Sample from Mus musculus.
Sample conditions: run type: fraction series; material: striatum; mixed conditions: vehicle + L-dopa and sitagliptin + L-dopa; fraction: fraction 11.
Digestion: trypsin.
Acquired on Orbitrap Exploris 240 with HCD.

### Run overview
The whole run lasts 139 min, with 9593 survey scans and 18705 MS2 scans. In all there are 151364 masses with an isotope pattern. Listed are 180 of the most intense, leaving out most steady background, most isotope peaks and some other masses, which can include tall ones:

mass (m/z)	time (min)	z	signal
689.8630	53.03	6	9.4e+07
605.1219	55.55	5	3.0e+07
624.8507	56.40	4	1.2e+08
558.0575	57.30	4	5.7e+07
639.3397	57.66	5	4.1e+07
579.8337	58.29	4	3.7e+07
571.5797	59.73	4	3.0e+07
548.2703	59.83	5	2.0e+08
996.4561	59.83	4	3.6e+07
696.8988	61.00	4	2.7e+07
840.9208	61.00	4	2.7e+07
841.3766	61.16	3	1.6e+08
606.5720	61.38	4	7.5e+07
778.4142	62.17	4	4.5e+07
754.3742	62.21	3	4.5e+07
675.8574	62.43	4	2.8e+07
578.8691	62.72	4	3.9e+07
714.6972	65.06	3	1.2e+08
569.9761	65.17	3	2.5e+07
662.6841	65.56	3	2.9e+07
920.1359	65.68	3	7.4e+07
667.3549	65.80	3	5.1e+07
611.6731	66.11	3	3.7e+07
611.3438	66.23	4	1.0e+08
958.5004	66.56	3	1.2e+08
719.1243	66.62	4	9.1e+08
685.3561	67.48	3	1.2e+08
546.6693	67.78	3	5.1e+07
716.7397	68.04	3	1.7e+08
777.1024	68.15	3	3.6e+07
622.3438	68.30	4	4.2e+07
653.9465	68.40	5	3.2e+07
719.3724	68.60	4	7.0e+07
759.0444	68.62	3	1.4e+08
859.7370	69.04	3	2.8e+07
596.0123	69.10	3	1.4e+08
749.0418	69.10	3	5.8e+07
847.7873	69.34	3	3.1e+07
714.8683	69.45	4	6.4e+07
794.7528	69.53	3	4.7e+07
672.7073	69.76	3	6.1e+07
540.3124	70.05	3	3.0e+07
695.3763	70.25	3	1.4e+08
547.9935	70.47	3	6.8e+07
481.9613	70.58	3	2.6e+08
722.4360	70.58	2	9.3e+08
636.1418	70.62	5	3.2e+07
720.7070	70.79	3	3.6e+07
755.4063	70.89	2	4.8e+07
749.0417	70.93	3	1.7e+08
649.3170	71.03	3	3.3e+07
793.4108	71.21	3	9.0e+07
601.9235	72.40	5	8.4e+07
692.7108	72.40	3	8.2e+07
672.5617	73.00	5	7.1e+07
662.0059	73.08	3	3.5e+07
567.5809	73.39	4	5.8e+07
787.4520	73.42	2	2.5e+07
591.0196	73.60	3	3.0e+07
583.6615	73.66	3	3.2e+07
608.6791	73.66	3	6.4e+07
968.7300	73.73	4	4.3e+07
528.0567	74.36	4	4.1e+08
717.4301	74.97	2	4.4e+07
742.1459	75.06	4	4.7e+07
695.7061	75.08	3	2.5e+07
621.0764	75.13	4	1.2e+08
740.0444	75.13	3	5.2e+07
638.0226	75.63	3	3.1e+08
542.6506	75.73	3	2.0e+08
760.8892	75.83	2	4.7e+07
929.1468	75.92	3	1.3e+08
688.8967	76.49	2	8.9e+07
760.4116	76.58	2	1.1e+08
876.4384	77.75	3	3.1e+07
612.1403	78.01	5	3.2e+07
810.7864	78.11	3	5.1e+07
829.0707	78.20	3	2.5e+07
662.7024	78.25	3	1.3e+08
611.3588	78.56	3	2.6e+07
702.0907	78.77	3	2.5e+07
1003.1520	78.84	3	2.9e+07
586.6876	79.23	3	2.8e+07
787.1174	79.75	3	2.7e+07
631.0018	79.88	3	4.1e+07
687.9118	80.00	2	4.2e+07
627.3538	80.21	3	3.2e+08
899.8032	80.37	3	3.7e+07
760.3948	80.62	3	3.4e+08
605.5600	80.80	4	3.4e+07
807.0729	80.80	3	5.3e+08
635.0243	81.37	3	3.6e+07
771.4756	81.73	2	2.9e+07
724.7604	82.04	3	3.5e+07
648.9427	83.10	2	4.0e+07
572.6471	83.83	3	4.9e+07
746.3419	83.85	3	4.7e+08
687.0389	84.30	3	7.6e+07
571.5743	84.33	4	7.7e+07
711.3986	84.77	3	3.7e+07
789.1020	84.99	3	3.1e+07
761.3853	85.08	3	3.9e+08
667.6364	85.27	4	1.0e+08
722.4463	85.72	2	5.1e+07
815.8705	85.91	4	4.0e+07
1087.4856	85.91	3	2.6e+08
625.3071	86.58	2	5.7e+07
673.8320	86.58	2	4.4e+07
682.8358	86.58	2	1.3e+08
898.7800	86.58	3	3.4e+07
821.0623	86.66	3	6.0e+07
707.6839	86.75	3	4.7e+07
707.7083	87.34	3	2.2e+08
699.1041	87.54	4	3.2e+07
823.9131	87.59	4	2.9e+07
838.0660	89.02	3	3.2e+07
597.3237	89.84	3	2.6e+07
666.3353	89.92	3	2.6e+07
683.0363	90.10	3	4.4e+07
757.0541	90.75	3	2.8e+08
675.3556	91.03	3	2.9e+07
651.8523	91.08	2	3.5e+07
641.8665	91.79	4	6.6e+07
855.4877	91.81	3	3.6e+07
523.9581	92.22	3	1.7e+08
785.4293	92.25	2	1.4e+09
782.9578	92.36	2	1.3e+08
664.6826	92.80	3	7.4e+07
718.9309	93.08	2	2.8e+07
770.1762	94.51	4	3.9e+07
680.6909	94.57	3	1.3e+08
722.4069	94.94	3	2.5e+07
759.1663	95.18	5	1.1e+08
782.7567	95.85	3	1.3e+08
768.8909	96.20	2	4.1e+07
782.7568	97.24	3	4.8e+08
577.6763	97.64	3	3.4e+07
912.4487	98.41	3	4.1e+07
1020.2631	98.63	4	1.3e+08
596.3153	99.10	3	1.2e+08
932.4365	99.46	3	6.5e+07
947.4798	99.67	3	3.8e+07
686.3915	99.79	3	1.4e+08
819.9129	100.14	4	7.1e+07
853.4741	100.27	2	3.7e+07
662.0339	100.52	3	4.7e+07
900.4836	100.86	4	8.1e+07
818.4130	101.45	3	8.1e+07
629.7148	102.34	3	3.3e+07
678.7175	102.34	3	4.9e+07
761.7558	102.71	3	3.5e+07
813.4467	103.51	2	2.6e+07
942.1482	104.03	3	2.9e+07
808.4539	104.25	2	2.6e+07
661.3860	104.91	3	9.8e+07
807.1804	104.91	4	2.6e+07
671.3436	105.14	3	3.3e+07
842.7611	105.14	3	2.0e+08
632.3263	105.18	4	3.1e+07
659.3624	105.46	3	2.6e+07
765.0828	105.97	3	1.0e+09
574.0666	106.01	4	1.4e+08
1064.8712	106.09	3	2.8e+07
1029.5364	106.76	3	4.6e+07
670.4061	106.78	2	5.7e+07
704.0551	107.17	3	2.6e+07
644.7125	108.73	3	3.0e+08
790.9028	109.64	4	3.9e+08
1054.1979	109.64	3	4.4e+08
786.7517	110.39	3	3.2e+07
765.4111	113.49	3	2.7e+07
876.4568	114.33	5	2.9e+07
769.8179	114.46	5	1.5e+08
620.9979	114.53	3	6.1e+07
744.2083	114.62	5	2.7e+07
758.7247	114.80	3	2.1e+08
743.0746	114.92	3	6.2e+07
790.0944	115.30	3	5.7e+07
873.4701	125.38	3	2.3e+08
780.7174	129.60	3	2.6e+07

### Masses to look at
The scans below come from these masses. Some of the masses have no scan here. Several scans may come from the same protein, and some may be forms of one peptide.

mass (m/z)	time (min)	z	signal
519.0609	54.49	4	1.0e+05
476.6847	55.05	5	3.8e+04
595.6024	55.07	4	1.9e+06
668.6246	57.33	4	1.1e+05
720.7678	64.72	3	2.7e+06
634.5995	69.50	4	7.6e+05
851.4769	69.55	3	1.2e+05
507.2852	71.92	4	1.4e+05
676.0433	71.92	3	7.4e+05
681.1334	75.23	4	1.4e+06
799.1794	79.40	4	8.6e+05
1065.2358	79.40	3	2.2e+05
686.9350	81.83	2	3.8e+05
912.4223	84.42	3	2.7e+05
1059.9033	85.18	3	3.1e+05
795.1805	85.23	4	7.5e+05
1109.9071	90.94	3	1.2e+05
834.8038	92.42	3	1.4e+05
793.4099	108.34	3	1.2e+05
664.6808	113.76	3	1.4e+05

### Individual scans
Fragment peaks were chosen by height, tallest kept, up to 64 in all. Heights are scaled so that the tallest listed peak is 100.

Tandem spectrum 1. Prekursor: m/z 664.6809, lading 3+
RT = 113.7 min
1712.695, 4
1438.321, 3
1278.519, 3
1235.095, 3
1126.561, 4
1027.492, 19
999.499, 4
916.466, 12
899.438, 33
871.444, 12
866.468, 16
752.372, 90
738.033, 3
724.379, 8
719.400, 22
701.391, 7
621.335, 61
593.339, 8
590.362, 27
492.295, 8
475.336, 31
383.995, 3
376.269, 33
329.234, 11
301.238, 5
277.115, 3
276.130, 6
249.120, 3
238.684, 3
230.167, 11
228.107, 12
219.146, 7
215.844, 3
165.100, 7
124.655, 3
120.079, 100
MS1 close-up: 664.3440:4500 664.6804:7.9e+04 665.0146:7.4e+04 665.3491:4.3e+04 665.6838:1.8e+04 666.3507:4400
Annotated peaks:
- imm F, 120.079
- tag ion, 230.167
- int(FE-CO), 249.120
- int(FQ), 276.130
- int(FE), 277.115
- a1, 301.238
- b1, 329.234
- y1, 376.269
- y2, 475.336
- b2, 492.295
- y3, 590.362
- a3, 593.339
- b3, 621.335
- y4-H2O, 701.391
- y4, 719.400
- a4, 724.379
- b4, 752.372
- y5, 866.468
- a5, 871.444
- b5, 899.438
- a6, 999.499
- b6, 1027.492
- b7, 1126.561
Ranked matches:
  [TMT6plex]-VYEMFQVFEDVK[TMT6plex] [99%]

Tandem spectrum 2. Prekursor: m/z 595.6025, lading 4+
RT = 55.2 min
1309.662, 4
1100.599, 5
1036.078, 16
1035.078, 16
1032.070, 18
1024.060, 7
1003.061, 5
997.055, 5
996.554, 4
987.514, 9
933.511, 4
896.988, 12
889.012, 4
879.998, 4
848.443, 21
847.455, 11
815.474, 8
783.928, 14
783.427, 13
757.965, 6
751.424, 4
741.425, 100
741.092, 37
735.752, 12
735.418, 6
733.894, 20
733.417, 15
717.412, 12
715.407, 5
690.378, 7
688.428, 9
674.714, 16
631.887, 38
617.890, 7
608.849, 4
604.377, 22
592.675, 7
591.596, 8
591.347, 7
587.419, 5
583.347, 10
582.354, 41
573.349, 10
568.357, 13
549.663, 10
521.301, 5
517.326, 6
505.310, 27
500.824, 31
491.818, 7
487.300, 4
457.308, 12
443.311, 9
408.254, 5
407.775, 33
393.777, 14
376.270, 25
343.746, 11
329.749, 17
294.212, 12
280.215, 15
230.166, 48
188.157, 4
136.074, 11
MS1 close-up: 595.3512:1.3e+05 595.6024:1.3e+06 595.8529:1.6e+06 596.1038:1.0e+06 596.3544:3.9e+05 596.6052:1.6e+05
Annotated peaks:
- imm Y, 136.074
- tag ion, 230.166
- b1(2+), 294.212
- b2(2+), 343.746
- y1, 376.270
- b3(2+), 407.775
- b4(2+), 457.308
- y2-H2O, 487.300
- b5-H2O(2+), 491.818
- b5(2+), 500.824
- y2, 505.310
- b10(3+), 549.663
- b6-H2O(2+), 573.349
- b6(2+), 582.354
- b1, 587.419
- parent-NH3(4+), 591.347
- parent-NH3(4+)+i, 591.596
- b11(3+), 592.675
- y3, 604.377
- y8(2+), 608.849
- b7(2+), 631.887
- b8(2+), 688.428
- y9(2+), 690.378
- y4-H2O, 715.407
- y4, 733.417
- y10(2+), 733.894
- b9-NH3(2+), 757.965
- y11(2+), 783.427
- y11(2+)+i, 783.928
- b10-NH3(2+), 815.474
- y12(2+), 847.455
- y5, 848.443
- b11-NH3(2+), 879.998
- y13(2+), 896.988
- y6-NH3, 987.514
- y7-NH3, 1100.599
Ranked matches:
  [TMT6plex]-K[TMT6plex]VQVSYVIRDEVEK[TMT6plex] [99%]

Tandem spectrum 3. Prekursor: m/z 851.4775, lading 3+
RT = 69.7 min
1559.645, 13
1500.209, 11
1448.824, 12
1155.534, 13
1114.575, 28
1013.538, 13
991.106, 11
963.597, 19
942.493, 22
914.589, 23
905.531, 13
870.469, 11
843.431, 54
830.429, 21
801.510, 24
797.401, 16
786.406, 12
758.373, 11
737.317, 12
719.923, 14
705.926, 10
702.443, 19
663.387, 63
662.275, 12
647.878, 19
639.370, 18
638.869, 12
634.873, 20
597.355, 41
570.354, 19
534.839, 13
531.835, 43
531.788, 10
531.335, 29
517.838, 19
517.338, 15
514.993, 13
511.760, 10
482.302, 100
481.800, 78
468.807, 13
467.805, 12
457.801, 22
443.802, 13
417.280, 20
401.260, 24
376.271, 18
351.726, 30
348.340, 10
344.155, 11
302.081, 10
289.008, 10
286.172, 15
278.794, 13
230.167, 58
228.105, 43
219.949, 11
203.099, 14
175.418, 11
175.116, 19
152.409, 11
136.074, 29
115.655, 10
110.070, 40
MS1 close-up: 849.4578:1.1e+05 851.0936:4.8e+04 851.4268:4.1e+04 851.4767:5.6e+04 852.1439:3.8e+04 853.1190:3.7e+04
Annotated peaks:
- y1, 175.116
- tag ion, 230.167
- int(LTA), 286.172
- b2(2+), 351.726
- b3(2+), 401.260
- b4(2+), 457.801
- b6(2+), 534.839
- b7(2+), 570.354
- b8(2+), 634.873
- b9(2+), 663.387
- b2, 702.443
- b10(2+), 719.923
- y8, 786.406
- b3, 801.510
- y9, 843.431
- b4, 914.589
- y10, 942.493
- y11, 1013.538
- y12, 1114.575
Ranked matches:
  [TMT6plex]-K[TMT6plex]DVLPGAEGLTAVGGQAGNLAR [99%]

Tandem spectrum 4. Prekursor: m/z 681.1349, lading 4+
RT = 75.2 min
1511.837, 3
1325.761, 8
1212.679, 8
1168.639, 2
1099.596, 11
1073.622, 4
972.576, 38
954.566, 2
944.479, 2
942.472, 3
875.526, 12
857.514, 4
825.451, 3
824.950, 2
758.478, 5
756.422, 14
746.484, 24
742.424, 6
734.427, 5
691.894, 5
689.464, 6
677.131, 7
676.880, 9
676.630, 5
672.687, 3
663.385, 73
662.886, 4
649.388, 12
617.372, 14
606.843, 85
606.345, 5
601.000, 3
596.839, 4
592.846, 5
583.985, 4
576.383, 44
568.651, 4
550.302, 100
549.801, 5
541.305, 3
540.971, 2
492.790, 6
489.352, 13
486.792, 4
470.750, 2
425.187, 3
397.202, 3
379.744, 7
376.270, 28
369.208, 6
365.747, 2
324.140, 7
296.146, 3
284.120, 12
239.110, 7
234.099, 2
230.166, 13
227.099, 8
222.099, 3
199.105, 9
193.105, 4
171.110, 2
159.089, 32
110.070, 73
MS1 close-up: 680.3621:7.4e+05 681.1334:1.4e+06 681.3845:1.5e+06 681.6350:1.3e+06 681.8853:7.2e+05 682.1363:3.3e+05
Annotated peaks:
- imm H, 110.070
- imm W, 159.089
- int(GI), 171.110
- int(TP), 199.105
- int(PE), 227.099
- tag ion, 230.166
- int(HT), 239.110
- int(PEG), 284.120
- int(WH-CO), 296.146
- int(WH), 324.140
- y1, 376.270
- b3(2+), 379.744
- int(PEGI), 397.202
- int(WHT), 425.187
- y7(2+), 486.792
- y2, 489.352
- b5(2+), 492.790
- b6(2+), 550.302
- y3, 576.383
- b11(3+), 583.985
- y9-H2O(2+), 596.839
- b7(2+), 606.843
- b8(2+), 663.385
- parent-H2O(4+), 676.630
- parent-NH3(4+), 676.880
- parent-NH3(4+)+i, 677.131
- y4, 689.464
- y5, 746.484
- b9(2+), 756.422
- b3, 758.478
- b10(2+), 824.950
- b10(2+)+i, 825.451
- y6-H2O, 857.514
- y6, 875.526
- y7-H2O, 954.566
- y7, 972.576
- y8, 1073.622
- b6, 1099.596
- b7, 1212.679
- b8, 1325.761
- b9, 1511.837
Ranked matches:
  [TMT6plex]-GK[TMT6plex]NPEDLIWHTPEGISIK[TMT6plex] [99%]

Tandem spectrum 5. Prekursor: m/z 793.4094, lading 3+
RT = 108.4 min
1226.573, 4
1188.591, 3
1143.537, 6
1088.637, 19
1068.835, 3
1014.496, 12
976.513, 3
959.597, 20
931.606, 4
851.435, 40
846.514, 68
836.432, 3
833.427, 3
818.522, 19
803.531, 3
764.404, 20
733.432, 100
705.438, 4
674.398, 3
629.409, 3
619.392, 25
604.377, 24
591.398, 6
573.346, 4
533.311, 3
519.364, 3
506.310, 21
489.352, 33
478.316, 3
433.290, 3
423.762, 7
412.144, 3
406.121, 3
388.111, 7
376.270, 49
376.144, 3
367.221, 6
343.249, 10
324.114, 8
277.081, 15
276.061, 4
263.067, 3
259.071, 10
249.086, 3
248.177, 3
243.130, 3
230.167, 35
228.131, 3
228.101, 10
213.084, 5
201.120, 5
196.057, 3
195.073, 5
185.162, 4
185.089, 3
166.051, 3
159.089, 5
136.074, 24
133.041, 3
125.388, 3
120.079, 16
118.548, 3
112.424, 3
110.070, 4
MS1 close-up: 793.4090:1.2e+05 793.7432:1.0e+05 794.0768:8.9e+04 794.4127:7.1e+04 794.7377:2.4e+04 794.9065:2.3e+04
Annotated peaks:
- imm C(cam), 133.041
- imm Y, 136.074
- int(LN), 228.131
- tag ion, 230.167
- int(LE), 243.130
- int(EM[Oxidation]-CO), 249.086
- int(EM[Oxidation]-H2O), 259.071
- int(C[Carbamidomethyl]D), 276.061
- int(EM[Oxidation]), 277.081
- b1, 343.249
- y1, 376.270
- int(EM[Oxidation]E-H2O), 388.111
- int(EM[Oxidation]E), 406.121
- a2, 478.316
- y2, 489.352
- b2, 506.310
- a3, 591.398
- y3, 604.377
- b3, 619.392
- a4, 705.438
- b4, 733.432
- y4, 764.404
- a5, 818.522
- y5-H2O, 833.427
- b5, 846.514
- y5, 851.435
- a6, 931.606
- b6, 959.597
- y6, 1014.496
- b7, 1088.637
- y7, 1143.537
- y8-CH4SO, 1226.573
Ranked matches:
  [TMT6plex]-LYLNLLEM[Oxidation]EYSC[Carbamidomethyl]DLK[TMT6plex] [99%]

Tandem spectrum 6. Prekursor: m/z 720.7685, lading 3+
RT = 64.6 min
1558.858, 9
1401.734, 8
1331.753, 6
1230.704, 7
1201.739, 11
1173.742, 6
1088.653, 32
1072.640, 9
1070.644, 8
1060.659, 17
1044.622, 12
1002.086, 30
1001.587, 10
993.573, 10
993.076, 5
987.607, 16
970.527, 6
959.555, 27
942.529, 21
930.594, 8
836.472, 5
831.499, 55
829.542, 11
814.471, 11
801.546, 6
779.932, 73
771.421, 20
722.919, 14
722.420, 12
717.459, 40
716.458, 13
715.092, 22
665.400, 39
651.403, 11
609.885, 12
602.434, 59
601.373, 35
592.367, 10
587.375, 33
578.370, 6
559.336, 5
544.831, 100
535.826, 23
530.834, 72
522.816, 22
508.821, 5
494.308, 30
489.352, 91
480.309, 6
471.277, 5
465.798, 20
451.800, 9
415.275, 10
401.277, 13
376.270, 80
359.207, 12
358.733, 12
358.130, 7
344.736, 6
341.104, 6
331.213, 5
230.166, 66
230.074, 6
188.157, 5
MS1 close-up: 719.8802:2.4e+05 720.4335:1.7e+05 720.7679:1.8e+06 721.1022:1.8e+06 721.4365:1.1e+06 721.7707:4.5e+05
Annotated peaks:
- int(ND), 230.074
- tag ion, 230.166
- a1, 331.213
- int(QND), 358.130
- b2(2+), 358.733
- b1, 359.207
- y1, 376.270
- b3(2+), 415.275
- b4(2+), 465.798
- y6-H2O(2+), 471.277
- y2, 489.352
- b5(2+), 494.308
- b6-H2O(2+), 535.826
- b6(2+), 544.831
- b7-H2O(2+), 592.367
- b7(2+), 601.373
- y3, 602.434
- b8(2+), 665.400
- parent-NH3(3+), 715.092
- b2, 716.458
- y4, 717.459
- b9(2+), 722.420
- y11(2+), 722.919
- b10-NH3(2+), 771.421
- b10(2+), 779.932
- a3, 801.546
- y5-NH3, 814.471
- b3, 829.542
- y5, 831.499
- b11(2+), 836.472
- b4, 930.594
- y6-NH3, 942.529
- y6, 959.555
- b5, 987.607
- a6, 1060.659
- b6-H2O, 1070.644
- y7, 1072.640
- b6, 1088.653
- a7, 1173.742
- b7, 1201.739
- y9, 1230.704
- y10, 1331.753
- b10, 1558.858
Ranked matches:
  [TMT6plex]-EK[TMT6plex]LTGTIQNDILK[TMT6plex] [99%]

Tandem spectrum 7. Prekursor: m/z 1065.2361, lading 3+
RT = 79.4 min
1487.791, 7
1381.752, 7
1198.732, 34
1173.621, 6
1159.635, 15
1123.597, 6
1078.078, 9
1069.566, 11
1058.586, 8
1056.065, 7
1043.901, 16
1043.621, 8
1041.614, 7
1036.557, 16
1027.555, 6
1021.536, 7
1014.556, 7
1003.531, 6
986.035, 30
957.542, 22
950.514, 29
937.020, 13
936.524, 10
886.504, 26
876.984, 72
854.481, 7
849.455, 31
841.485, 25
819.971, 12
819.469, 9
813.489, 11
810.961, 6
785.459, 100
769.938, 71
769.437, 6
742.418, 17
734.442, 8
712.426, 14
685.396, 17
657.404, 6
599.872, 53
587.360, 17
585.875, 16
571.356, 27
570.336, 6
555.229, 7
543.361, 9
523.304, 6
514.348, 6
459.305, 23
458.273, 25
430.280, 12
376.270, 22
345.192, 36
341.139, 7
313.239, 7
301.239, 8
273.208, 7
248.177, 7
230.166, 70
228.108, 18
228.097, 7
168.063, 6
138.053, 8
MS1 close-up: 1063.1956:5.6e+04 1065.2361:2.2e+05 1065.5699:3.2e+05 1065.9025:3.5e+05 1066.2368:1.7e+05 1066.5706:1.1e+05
Annotated peaks:
- tag ion, 230.166
- int(PQD), 341.139
- b1, 345.192
- y1, 376.270
- a2, 430.280
- b2, 458.273
- y2-CH4SO, 459.305
- int(GVK[TMT6plex]), 514.348
- y2, 523.304
- a3, 543.361
- int(PQDVD), 555.229
- b3, 571.356
- y3-CH4SO, 587.360
- b7(2+), 599.872
- a4, 657.404
- b4, 685.396
- b9(2+), 712.426
- b5, 742.418
- b10(2+), 769.938
- y5-CH4SO, 785.459
- b11-NH3(2+), 810.961
- a6, 813.489
- b11(2+), 819.469
- b11(2+)+i, 819.971
- b6, 841.485
- y5, 849.455
- b12(2+), 876.984
- y6-CH4SO, 886.504
- y7-CH4SO, 957.542
- b14(2+), 986.035
- y7-H2O, 1003.531
- y7, 1021.536
- b15-H2O(2+), 1027.555
- b15(2+), 1036.557
- parent-CH4SO(3+), 1043.901
- y8-CH4SO, 1058.586
- b16-H2O(2+), 1078.078
- y9-CH4SO, 1159.635
- b7, 1198.732
Ranked matches:
  [TMT6plex]-DLLNGVK[TMT6plex]PQDVDFATTATPTQM[Oxidation]K[TMT6plex] [99%]

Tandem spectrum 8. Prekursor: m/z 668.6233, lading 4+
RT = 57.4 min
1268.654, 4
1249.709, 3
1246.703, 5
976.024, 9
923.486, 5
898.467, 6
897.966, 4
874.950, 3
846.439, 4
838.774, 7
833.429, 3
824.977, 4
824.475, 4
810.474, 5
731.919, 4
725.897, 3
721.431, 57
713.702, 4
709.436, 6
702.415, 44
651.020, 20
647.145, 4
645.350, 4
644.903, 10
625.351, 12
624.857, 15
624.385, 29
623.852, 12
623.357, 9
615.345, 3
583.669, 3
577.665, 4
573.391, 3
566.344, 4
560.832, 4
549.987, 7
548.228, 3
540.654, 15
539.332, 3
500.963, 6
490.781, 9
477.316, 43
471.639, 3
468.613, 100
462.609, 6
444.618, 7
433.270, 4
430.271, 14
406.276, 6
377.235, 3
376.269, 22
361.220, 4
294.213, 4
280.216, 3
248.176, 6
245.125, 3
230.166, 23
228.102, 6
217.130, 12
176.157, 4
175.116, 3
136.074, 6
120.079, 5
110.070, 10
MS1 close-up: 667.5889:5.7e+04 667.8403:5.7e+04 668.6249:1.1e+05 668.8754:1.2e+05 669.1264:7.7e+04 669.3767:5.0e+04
Annotated peaks:
- imm F, 120.079
- int(PF-CO), 217.130
- tag ion, 230.166
- int(PF), 245.125
- b1(2+), 294.213
- y4(2+), 361.220
- y1, 376.269
- b5(3+), 430.271
- b6(3+), 468.613
- y2, 477.316
- b7(3+), 500.963
- int(PFTSD), 548.228
- b8(3+), 549.987
- b9(3+), 583.669
- y3, 624.385
- b5(2+), 644.903
- b11(3+), 651.020
- b6(2+), 702.415
- y4, 721.431
- b8(2+), 824.475
- b8(2+)+i, 824.977
- y6, 923.486
- b11(2+), 976.024
- y9, 1268.654
Ranked matches:
  [TMT6plex]-K[TMT6plex]QTK[TMT6plex]N[Deamidated]DPFTSDPFTK[TMT6plex] [80%]
  [TMT6plex]-K[TMT6plex]Q[Deamidated]TK[TMT6plex]NDPFTSDPFTK[TMT6plex] [15%]

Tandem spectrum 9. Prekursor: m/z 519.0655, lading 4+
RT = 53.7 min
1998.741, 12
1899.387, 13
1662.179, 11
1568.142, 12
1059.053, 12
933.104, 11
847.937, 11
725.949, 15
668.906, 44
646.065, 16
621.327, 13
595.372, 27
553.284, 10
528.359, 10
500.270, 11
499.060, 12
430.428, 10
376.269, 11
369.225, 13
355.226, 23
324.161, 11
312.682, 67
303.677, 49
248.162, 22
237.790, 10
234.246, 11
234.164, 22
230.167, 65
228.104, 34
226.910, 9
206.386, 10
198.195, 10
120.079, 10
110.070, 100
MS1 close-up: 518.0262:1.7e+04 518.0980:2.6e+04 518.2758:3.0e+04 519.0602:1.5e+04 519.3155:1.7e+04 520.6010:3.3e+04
Annotated peaks: none
Ranked matches: unknown

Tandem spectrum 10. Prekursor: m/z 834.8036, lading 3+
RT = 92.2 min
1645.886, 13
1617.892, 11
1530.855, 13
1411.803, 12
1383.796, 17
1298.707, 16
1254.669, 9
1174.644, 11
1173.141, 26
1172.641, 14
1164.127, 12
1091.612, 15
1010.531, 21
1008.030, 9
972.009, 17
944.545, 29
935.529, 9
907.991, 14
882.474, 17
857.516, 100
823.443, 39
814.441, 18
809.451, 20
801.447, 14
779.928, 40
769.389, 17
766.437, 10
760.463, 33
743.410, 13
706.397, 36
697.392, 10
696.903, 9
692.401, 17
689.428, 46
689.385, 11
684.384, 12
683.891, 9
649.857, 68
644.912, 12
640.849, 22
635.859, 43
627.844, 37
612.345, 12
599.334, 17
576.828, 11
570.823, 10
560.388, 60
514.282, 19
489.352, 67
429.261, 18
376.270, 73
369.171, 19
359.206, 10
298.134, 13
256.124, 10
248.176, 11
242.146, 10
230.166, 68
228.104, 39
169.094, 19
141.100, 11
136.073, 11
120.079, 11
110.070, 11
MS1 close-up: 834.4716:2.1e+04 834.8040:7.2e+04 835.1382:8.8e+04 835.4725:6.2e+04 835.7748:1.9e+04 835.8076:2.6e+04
Annotated peaks:
- imm F, 120.079
- int(PA-CO), 141.100
- int(PA), 169.094
- tag ion, 230.166
- int(LQ), 242.146
- int(SPA), 256.124
- int(PAE), 298.134
- b1, 359.206
- int(PAEA), 369.171
- y1, 376.270
- y6(2+), 429.261
- y2, 489.352
- b7(2+), 514.282
- y3, 560.388
- b8(2+), 570.823
- b9(2+), 599.334
- b10-H2O(2+), 640.849
- b10(2+), 649.857
- y4, 689.428
- b11-H2O(2+), 697.392
- b11(2+), 706.397
- y5, 760.463
- b5-NH3, 769.389
- b12(2+), 779.928
- b13-H2O(2+), 814.441
- b13(2+), 823.443
- y6, 857.516
- b6-NH3, 882.474
- y7, 944.545
- b16(2+), 972.009
- b7-NH3, 1010.531
- y8, 1091.612
- b10, 1298.707
- a13, 1617.892
- b13, 1645.886
Ranked matches:
  [TMT6plex]-EAERALQLGTLFSPAEALK[TMT6plex] [99%]

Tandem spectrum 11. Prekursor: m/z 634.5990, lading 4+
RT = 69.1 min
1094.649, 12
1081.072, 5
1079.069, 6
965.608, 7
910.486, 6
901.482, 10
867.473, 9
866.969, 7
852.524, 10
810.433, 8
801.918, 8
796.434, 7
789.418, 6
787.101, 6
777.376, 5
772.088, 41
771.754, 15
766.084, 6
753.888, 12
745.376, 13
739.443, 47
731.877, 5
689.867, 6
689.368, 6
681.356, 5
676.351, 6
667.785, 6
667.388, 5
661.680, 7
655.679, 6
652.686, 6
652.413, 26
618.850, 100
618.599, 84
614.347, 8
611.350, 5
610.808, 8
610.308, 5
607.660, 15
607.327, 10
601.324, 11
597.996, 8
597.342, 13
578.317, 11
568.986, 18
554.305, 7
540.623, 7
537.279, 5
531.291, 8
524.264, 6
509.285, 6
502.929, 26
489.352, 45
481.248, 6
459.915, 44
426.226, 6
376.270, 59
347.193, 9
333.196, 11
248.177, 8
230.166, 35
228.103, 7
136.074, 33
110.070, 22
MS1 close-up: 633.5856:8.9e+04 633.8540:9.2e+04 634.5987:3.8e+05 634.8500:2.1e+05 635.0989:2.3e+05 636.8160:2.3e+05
Annotated peaks:
- imm Y, 136.074
- tag ion, 230.166
- b4(2+), 347.193
- y1, 376.270
- b8(3+), 481.248
- y2, 489.352
- a3, 509.285
- b9(3+), 524.264
- b3, 537.279
- parent-CH4SO(4+), 618.599
- parent-CH4SO(4+)+i, 618.850
- y3, 652.413
- b4-NH3, 676.351
- y4, 739.443
- b9-NH3(2+), 777.376
- y5, 852.524
- y6, 965.608
- y7, 1094.649
Ranked matches:
  [TMT6plex]-SGYRM[Oxidation]EK[TMT6plex]DELLSYIK[TMT6plex] [99%]

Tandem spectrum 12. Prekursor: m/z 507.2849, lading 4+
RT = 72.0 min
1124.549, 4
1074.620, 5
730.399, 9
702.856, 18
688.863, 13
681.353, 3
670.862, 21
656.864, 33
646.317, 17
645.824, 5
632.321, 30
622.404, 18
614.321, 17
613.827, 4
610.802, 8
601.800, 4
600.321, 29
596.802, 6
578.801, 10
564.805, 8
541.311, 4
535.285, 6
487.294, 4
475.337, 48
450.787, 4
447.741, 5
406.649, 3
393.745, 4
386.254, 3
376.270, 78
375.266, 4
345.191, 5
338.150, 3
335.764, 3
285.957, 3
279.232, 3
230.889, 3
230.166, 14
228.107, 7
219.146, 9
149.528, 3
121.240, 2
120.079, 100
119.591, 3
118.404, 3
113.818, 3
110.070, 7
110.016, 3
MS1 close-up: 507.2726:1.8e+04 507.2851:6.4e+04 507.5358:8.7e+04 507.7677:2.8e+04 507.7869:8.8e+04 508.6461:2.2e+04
Annotated peaks:
- imm F, 120.079
- tag ion, 230.166
- b1, 345.191
- y1, 376.270
- y2, 475.337
- b3-CH4SO, 541.311
- b9-H2O(2+), 601.800
- b9(2+), 610.802
- y3, 622.404
- b10(2+), 646.317
- b11(2+), 702.856
Ranked matches:
  [TMT6plex]-DM[Oxidation]LGSLRDSALFVK[TMT6plex] [90%]

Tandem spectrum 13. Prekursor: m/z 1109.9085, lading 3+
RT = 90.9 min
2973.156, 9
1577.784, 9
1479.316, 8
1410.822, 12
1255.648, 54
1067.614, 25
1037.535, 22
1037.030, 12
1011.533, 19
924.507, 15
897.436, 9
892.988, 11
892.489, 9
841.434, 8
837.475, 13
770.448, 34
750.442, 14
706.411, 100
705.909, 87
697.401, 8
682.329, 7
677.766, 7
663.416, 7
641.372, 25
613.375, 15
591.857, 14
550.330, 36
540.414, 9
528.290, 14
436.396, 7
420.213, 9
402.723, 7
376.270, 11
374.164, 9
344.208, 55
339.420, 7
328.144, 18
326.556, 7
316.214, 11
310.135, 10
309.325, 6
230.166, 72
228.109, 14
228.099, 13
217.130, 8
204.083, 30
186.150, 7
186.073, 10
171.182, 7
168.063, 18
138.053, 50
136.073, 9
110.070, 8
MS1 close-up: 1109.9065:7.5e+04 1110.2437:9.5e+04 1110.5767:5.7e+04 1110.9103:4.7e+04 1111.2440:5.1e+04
Annotated peaks:
- tag ion, 230.166
- a1, 316.214
- b1, 344.208
- int(PFE), 374.164
- y1, 376.270
- b3, 528.290
- y3, 550.330
- b7(2+), 591.857
- a4, 613.375
- b4, 641.372
- y4, 663.416
- b9-NH3(2+), 697.401
- b9(2+), 705.909
- b9(2+)+i, 706.411
- y5, 750.442
- int(PSK[TMT6plex]LD), 770.448
- y6, 837.475
- b12(2+), 892.489
- b12(2+)+i, 892.988
- y7, 924.507
- y8, 1011.533
- b15(2+), 1037.030
- b15(2+)+i, 1037.535
- y10, 1255.648
- b9, 1410.822
Ranked matches:
  [TMT6plex]-NPSLPSK[TMT6plex]LDPFESSDPFSSSSISSK[TMT6plex] [99%]

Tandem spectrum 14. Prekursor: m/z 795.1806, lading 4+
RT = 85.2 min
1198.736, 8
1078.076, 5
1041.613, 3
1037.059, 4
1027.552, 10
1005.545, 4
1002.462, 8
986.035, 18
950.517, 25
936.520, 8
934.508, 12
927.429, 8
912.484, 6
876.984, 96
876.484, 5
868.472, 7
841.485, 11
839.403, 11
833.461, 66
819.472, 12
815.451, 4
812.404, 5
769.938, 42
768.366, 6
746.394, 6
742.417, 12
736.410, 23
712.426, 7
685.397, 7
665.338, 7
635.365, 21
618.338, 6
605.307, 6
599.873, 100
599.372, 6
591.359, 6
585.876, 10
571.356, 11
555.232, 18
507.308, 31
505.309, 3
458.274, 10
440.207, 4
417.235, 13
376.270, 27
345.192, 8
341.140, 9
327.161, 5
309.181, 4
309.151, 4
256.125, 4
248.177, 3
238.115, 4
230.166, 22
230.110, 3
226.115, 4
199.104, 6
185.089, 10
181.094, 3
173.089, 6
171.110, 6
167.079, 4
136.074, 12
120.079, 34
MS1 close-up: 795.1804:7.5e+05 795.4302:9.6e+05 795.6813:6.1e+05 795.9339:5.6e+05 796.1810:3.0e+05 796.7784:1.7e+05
Compared with scan 7, this peptide measures about 15.99 Da lighter. Recurring here: that scan's b7, b7(2+), b9(2+), b10(2+), b11(2+), b12(2+), b14(2+) and y1. Moved by the same mass: that scan's y2 to 507.308, y5 to 833.461, y7 to 1005.545.
Annotated peaks:
- imm F, 120.079
- int(TP-CO), 171.110
- int(AT), 173.089
- int(TP-H2O), 181.094
- int(TP), 199.104
- int(PQ), 226.115
- int(TQ), 230.110
- tag ion, 230.166
- int(PTQ-H2O), 309.151
- int(PTQ), 327.161
- int(PQD), 341.140
- b1, 345.192
- y1, 376.270
- y5(2+), 417.235
- int(PQDV), 440.207
- b2, 458.274
- y2, 507.308
- int(PQDVD), 555.232
- b3, 571.356
- b7-NH3(2+), 591.359
- b7(2+), 599.873
- y3-NH3, 618.338
- y3, 635.365
- b4, 685.397
- b9(2+), 712.426
- y4, 736.410
- b5, 742.417
- b10(2+), 769.938
- y5-H2O, 815.451
- b11(2+), 819.472
- y5, 833.461
- b6, 841.485
- b12-NH3(2+), 868.472
- b12(2+), 876.984
- y6, 934.508
- b13(2+), 950.517
- b14(2+), 986.035
- y7, 1005.545
- b15-H2O(2+), 1027.552
- b16-H2O(2+), 1078.076
- b7, 1198.736
Ranked matches:
  [TMT6plex]-DLLNGVK[TMT6plex]PQDVDFATTATPTQMK[TMT6plex] [99%]

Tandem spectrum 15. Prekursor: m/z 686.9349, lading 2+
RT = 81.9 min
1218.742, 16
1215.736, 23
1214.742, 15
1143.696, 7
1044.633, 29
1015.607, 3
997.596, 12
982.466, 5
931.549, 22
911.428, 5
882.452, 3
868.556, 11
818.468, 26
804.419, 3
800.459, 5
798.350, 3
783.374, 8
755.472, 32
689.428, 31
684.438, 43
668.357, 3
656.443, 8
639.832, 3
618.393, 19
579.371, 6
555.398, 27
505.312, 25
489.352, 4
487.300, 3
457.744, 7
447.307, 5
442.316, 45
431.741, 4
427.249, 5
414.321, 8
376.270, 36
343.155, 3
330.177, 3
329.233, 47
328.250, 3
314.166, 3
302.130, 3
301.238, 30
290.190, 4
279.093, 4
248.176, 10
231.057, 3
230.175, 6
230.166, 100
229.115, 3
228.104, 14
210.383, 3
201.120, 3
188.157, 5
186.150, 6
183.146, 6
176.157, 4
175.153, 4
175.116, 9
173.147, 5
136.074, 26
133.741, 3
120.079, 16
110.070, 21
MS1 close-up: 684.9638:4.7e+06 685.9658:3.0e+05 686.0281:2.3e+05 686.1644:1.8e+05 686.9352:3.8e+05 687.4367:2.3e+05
Annotated peaks:
- tag ion, 230.166
- a1, 301.238
- int(LEA), 314.166
- b1, 329.233
- y1, 376.270
- a2, 414.321
- int(LLEA), 427.249
- b2, 442.316
- y2-H2O, 487.300
- y2, 505.312
- b3, 555.398
- y3, 618.393
- a4, 656.443
- b4, 684.438
- y4, 689.428
- b5, 755.472
- y5-H2O, 800.459
- y5, 818.468
- b6, 868.556
- y6, 931.549
- b7, 997.596
- y7, 1044.633
Ranked matches:
  [TMT6plex]-VLLEAIEK[TMT6plex] [99%]

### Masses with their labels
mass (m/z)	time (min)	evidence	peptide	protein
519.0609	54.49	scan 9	unknown	-
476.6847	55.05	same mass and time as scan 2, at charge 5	[TMT6plex]-K[TMT6plex]VQVSYVIRDEVEK[TMT6plex]	Wdr48
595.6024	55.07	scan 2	[TMT6plex]-K[TMT6plex]VQVSYVIRDEVEK[TMT6plex]	Wdr48
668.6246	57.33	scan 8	[TMT6plex]-K[TMT6plex]QTK[TMT6plex]N[Deamidated]DPFTSDPFTK[TMT6plex] (site uncertain)	Eps15l1
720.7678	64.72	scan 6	[TMT6plex]-EK[TMT6plex]LTGTIQNDILK[TMT6plex]	Mmut
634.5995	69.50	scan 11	[TMT6plex]-SGYRM[Oxidation]EK[TMT6plex]DELLSYIK[TMT6plex]	Trnt1
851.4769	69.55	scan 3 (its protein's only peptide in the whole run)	[TMT6plex]-K[TMT6plex]DVLPGAEGLTAVGGQAGNLAR	Abca2 (rests on one peptide)
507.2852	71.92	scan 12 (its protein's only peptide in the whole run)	[TMT6plex]-DM[Oxidation]LGSLRDSALFVK[TMT6plex]	Cdc42ep4 (rests on one peptide)
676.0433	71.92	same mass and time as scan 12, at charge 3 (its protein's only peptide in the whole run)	[TMT6plex]-DM[Oxidation]LGSLRDSALFVK[TMT6plex]	Cdc42ep4 (rests on one peptide)
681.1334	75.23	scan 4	[TMT6plex]-GK[TMT6plex]NPEDLIWHTPEGISIK[TMT6plex]	Mmut
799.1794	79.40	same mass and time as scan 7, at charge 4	[TMT6plex]-DLLNGVK[TMT6plex]PQDVDFATTATPTQM[Oxidation]K[TMT6plex]	Trnt1
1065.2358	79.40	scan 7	[TMT6plex]-DLLNGVK[TMT6plex]PQDVDFATTATPTQM[Oxidation]K[TMT6plex]	Trnt1
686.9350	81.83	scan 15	[TMT6plex]-VLLEAIEK[TMT6plex]	Prpf39
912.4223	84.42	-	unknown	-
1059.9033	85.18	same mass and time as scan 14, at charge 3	[TMT6plex]-DLLNGVK[TMT6plex]PQDVDFATTATPTQMK[TMT6plex]	Trnt1
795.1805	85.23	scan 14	[TMT6plex]-DLLNGVK[TMT6plex]PQDVDFATTATPTQMK[TMT6plex]	Trnt1
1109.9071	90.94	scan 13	[TMT6plex]-NPSLPSK[TMT6plex]LDPFESSDPFSSSSISSK[TMT6plex]	Eps15l1
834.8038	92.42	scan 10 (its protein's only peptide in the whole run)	[TMT6plex]-EAERALQLGTLFSPAEALK[TMT6plex]	Eci1 (rests on one peptide)
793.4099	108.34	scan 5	[TMT6plex]-LYLNLLEM[Oxidation]EYSC[Carbamidomethyl]DLK[TMT6plex]	Prpf39
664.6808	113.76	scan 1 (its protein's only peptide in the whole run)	[TMT6plex]-VYEMFQVFEDVK[TMT6plex]	Abcd1 (rests on one peptide)

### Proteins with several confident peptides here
- Scans 4 and 6: 2 peptides of Methylmalonyl-CoA mutase, mitochondrial (Mmut, P16332). These scans cover residues 51-68 and 209-221 of its 748 residues.
- Scans 5 and 15: 2 peptides of Pre-mRNA-processing factor 39 (Prpf39, Q8K2Z2). These scans cover residues 513-520 and 527-541 of its 665 residues.
- Scans 7, 11 and 14: 2 peptides of CCA tRNA nucleotidyltransferase 1, mitochondrial (Trnt1, Q8K1J6). These scans cover residues 68-90 and 418-432 of its 434 residues.
- Scans 8 and 13: 2 peptides of Epidermal growth factor receptor substrate 15-like 1 (Eps15l1, Q60902). These scans cover residues 678-717 of its 907 residues.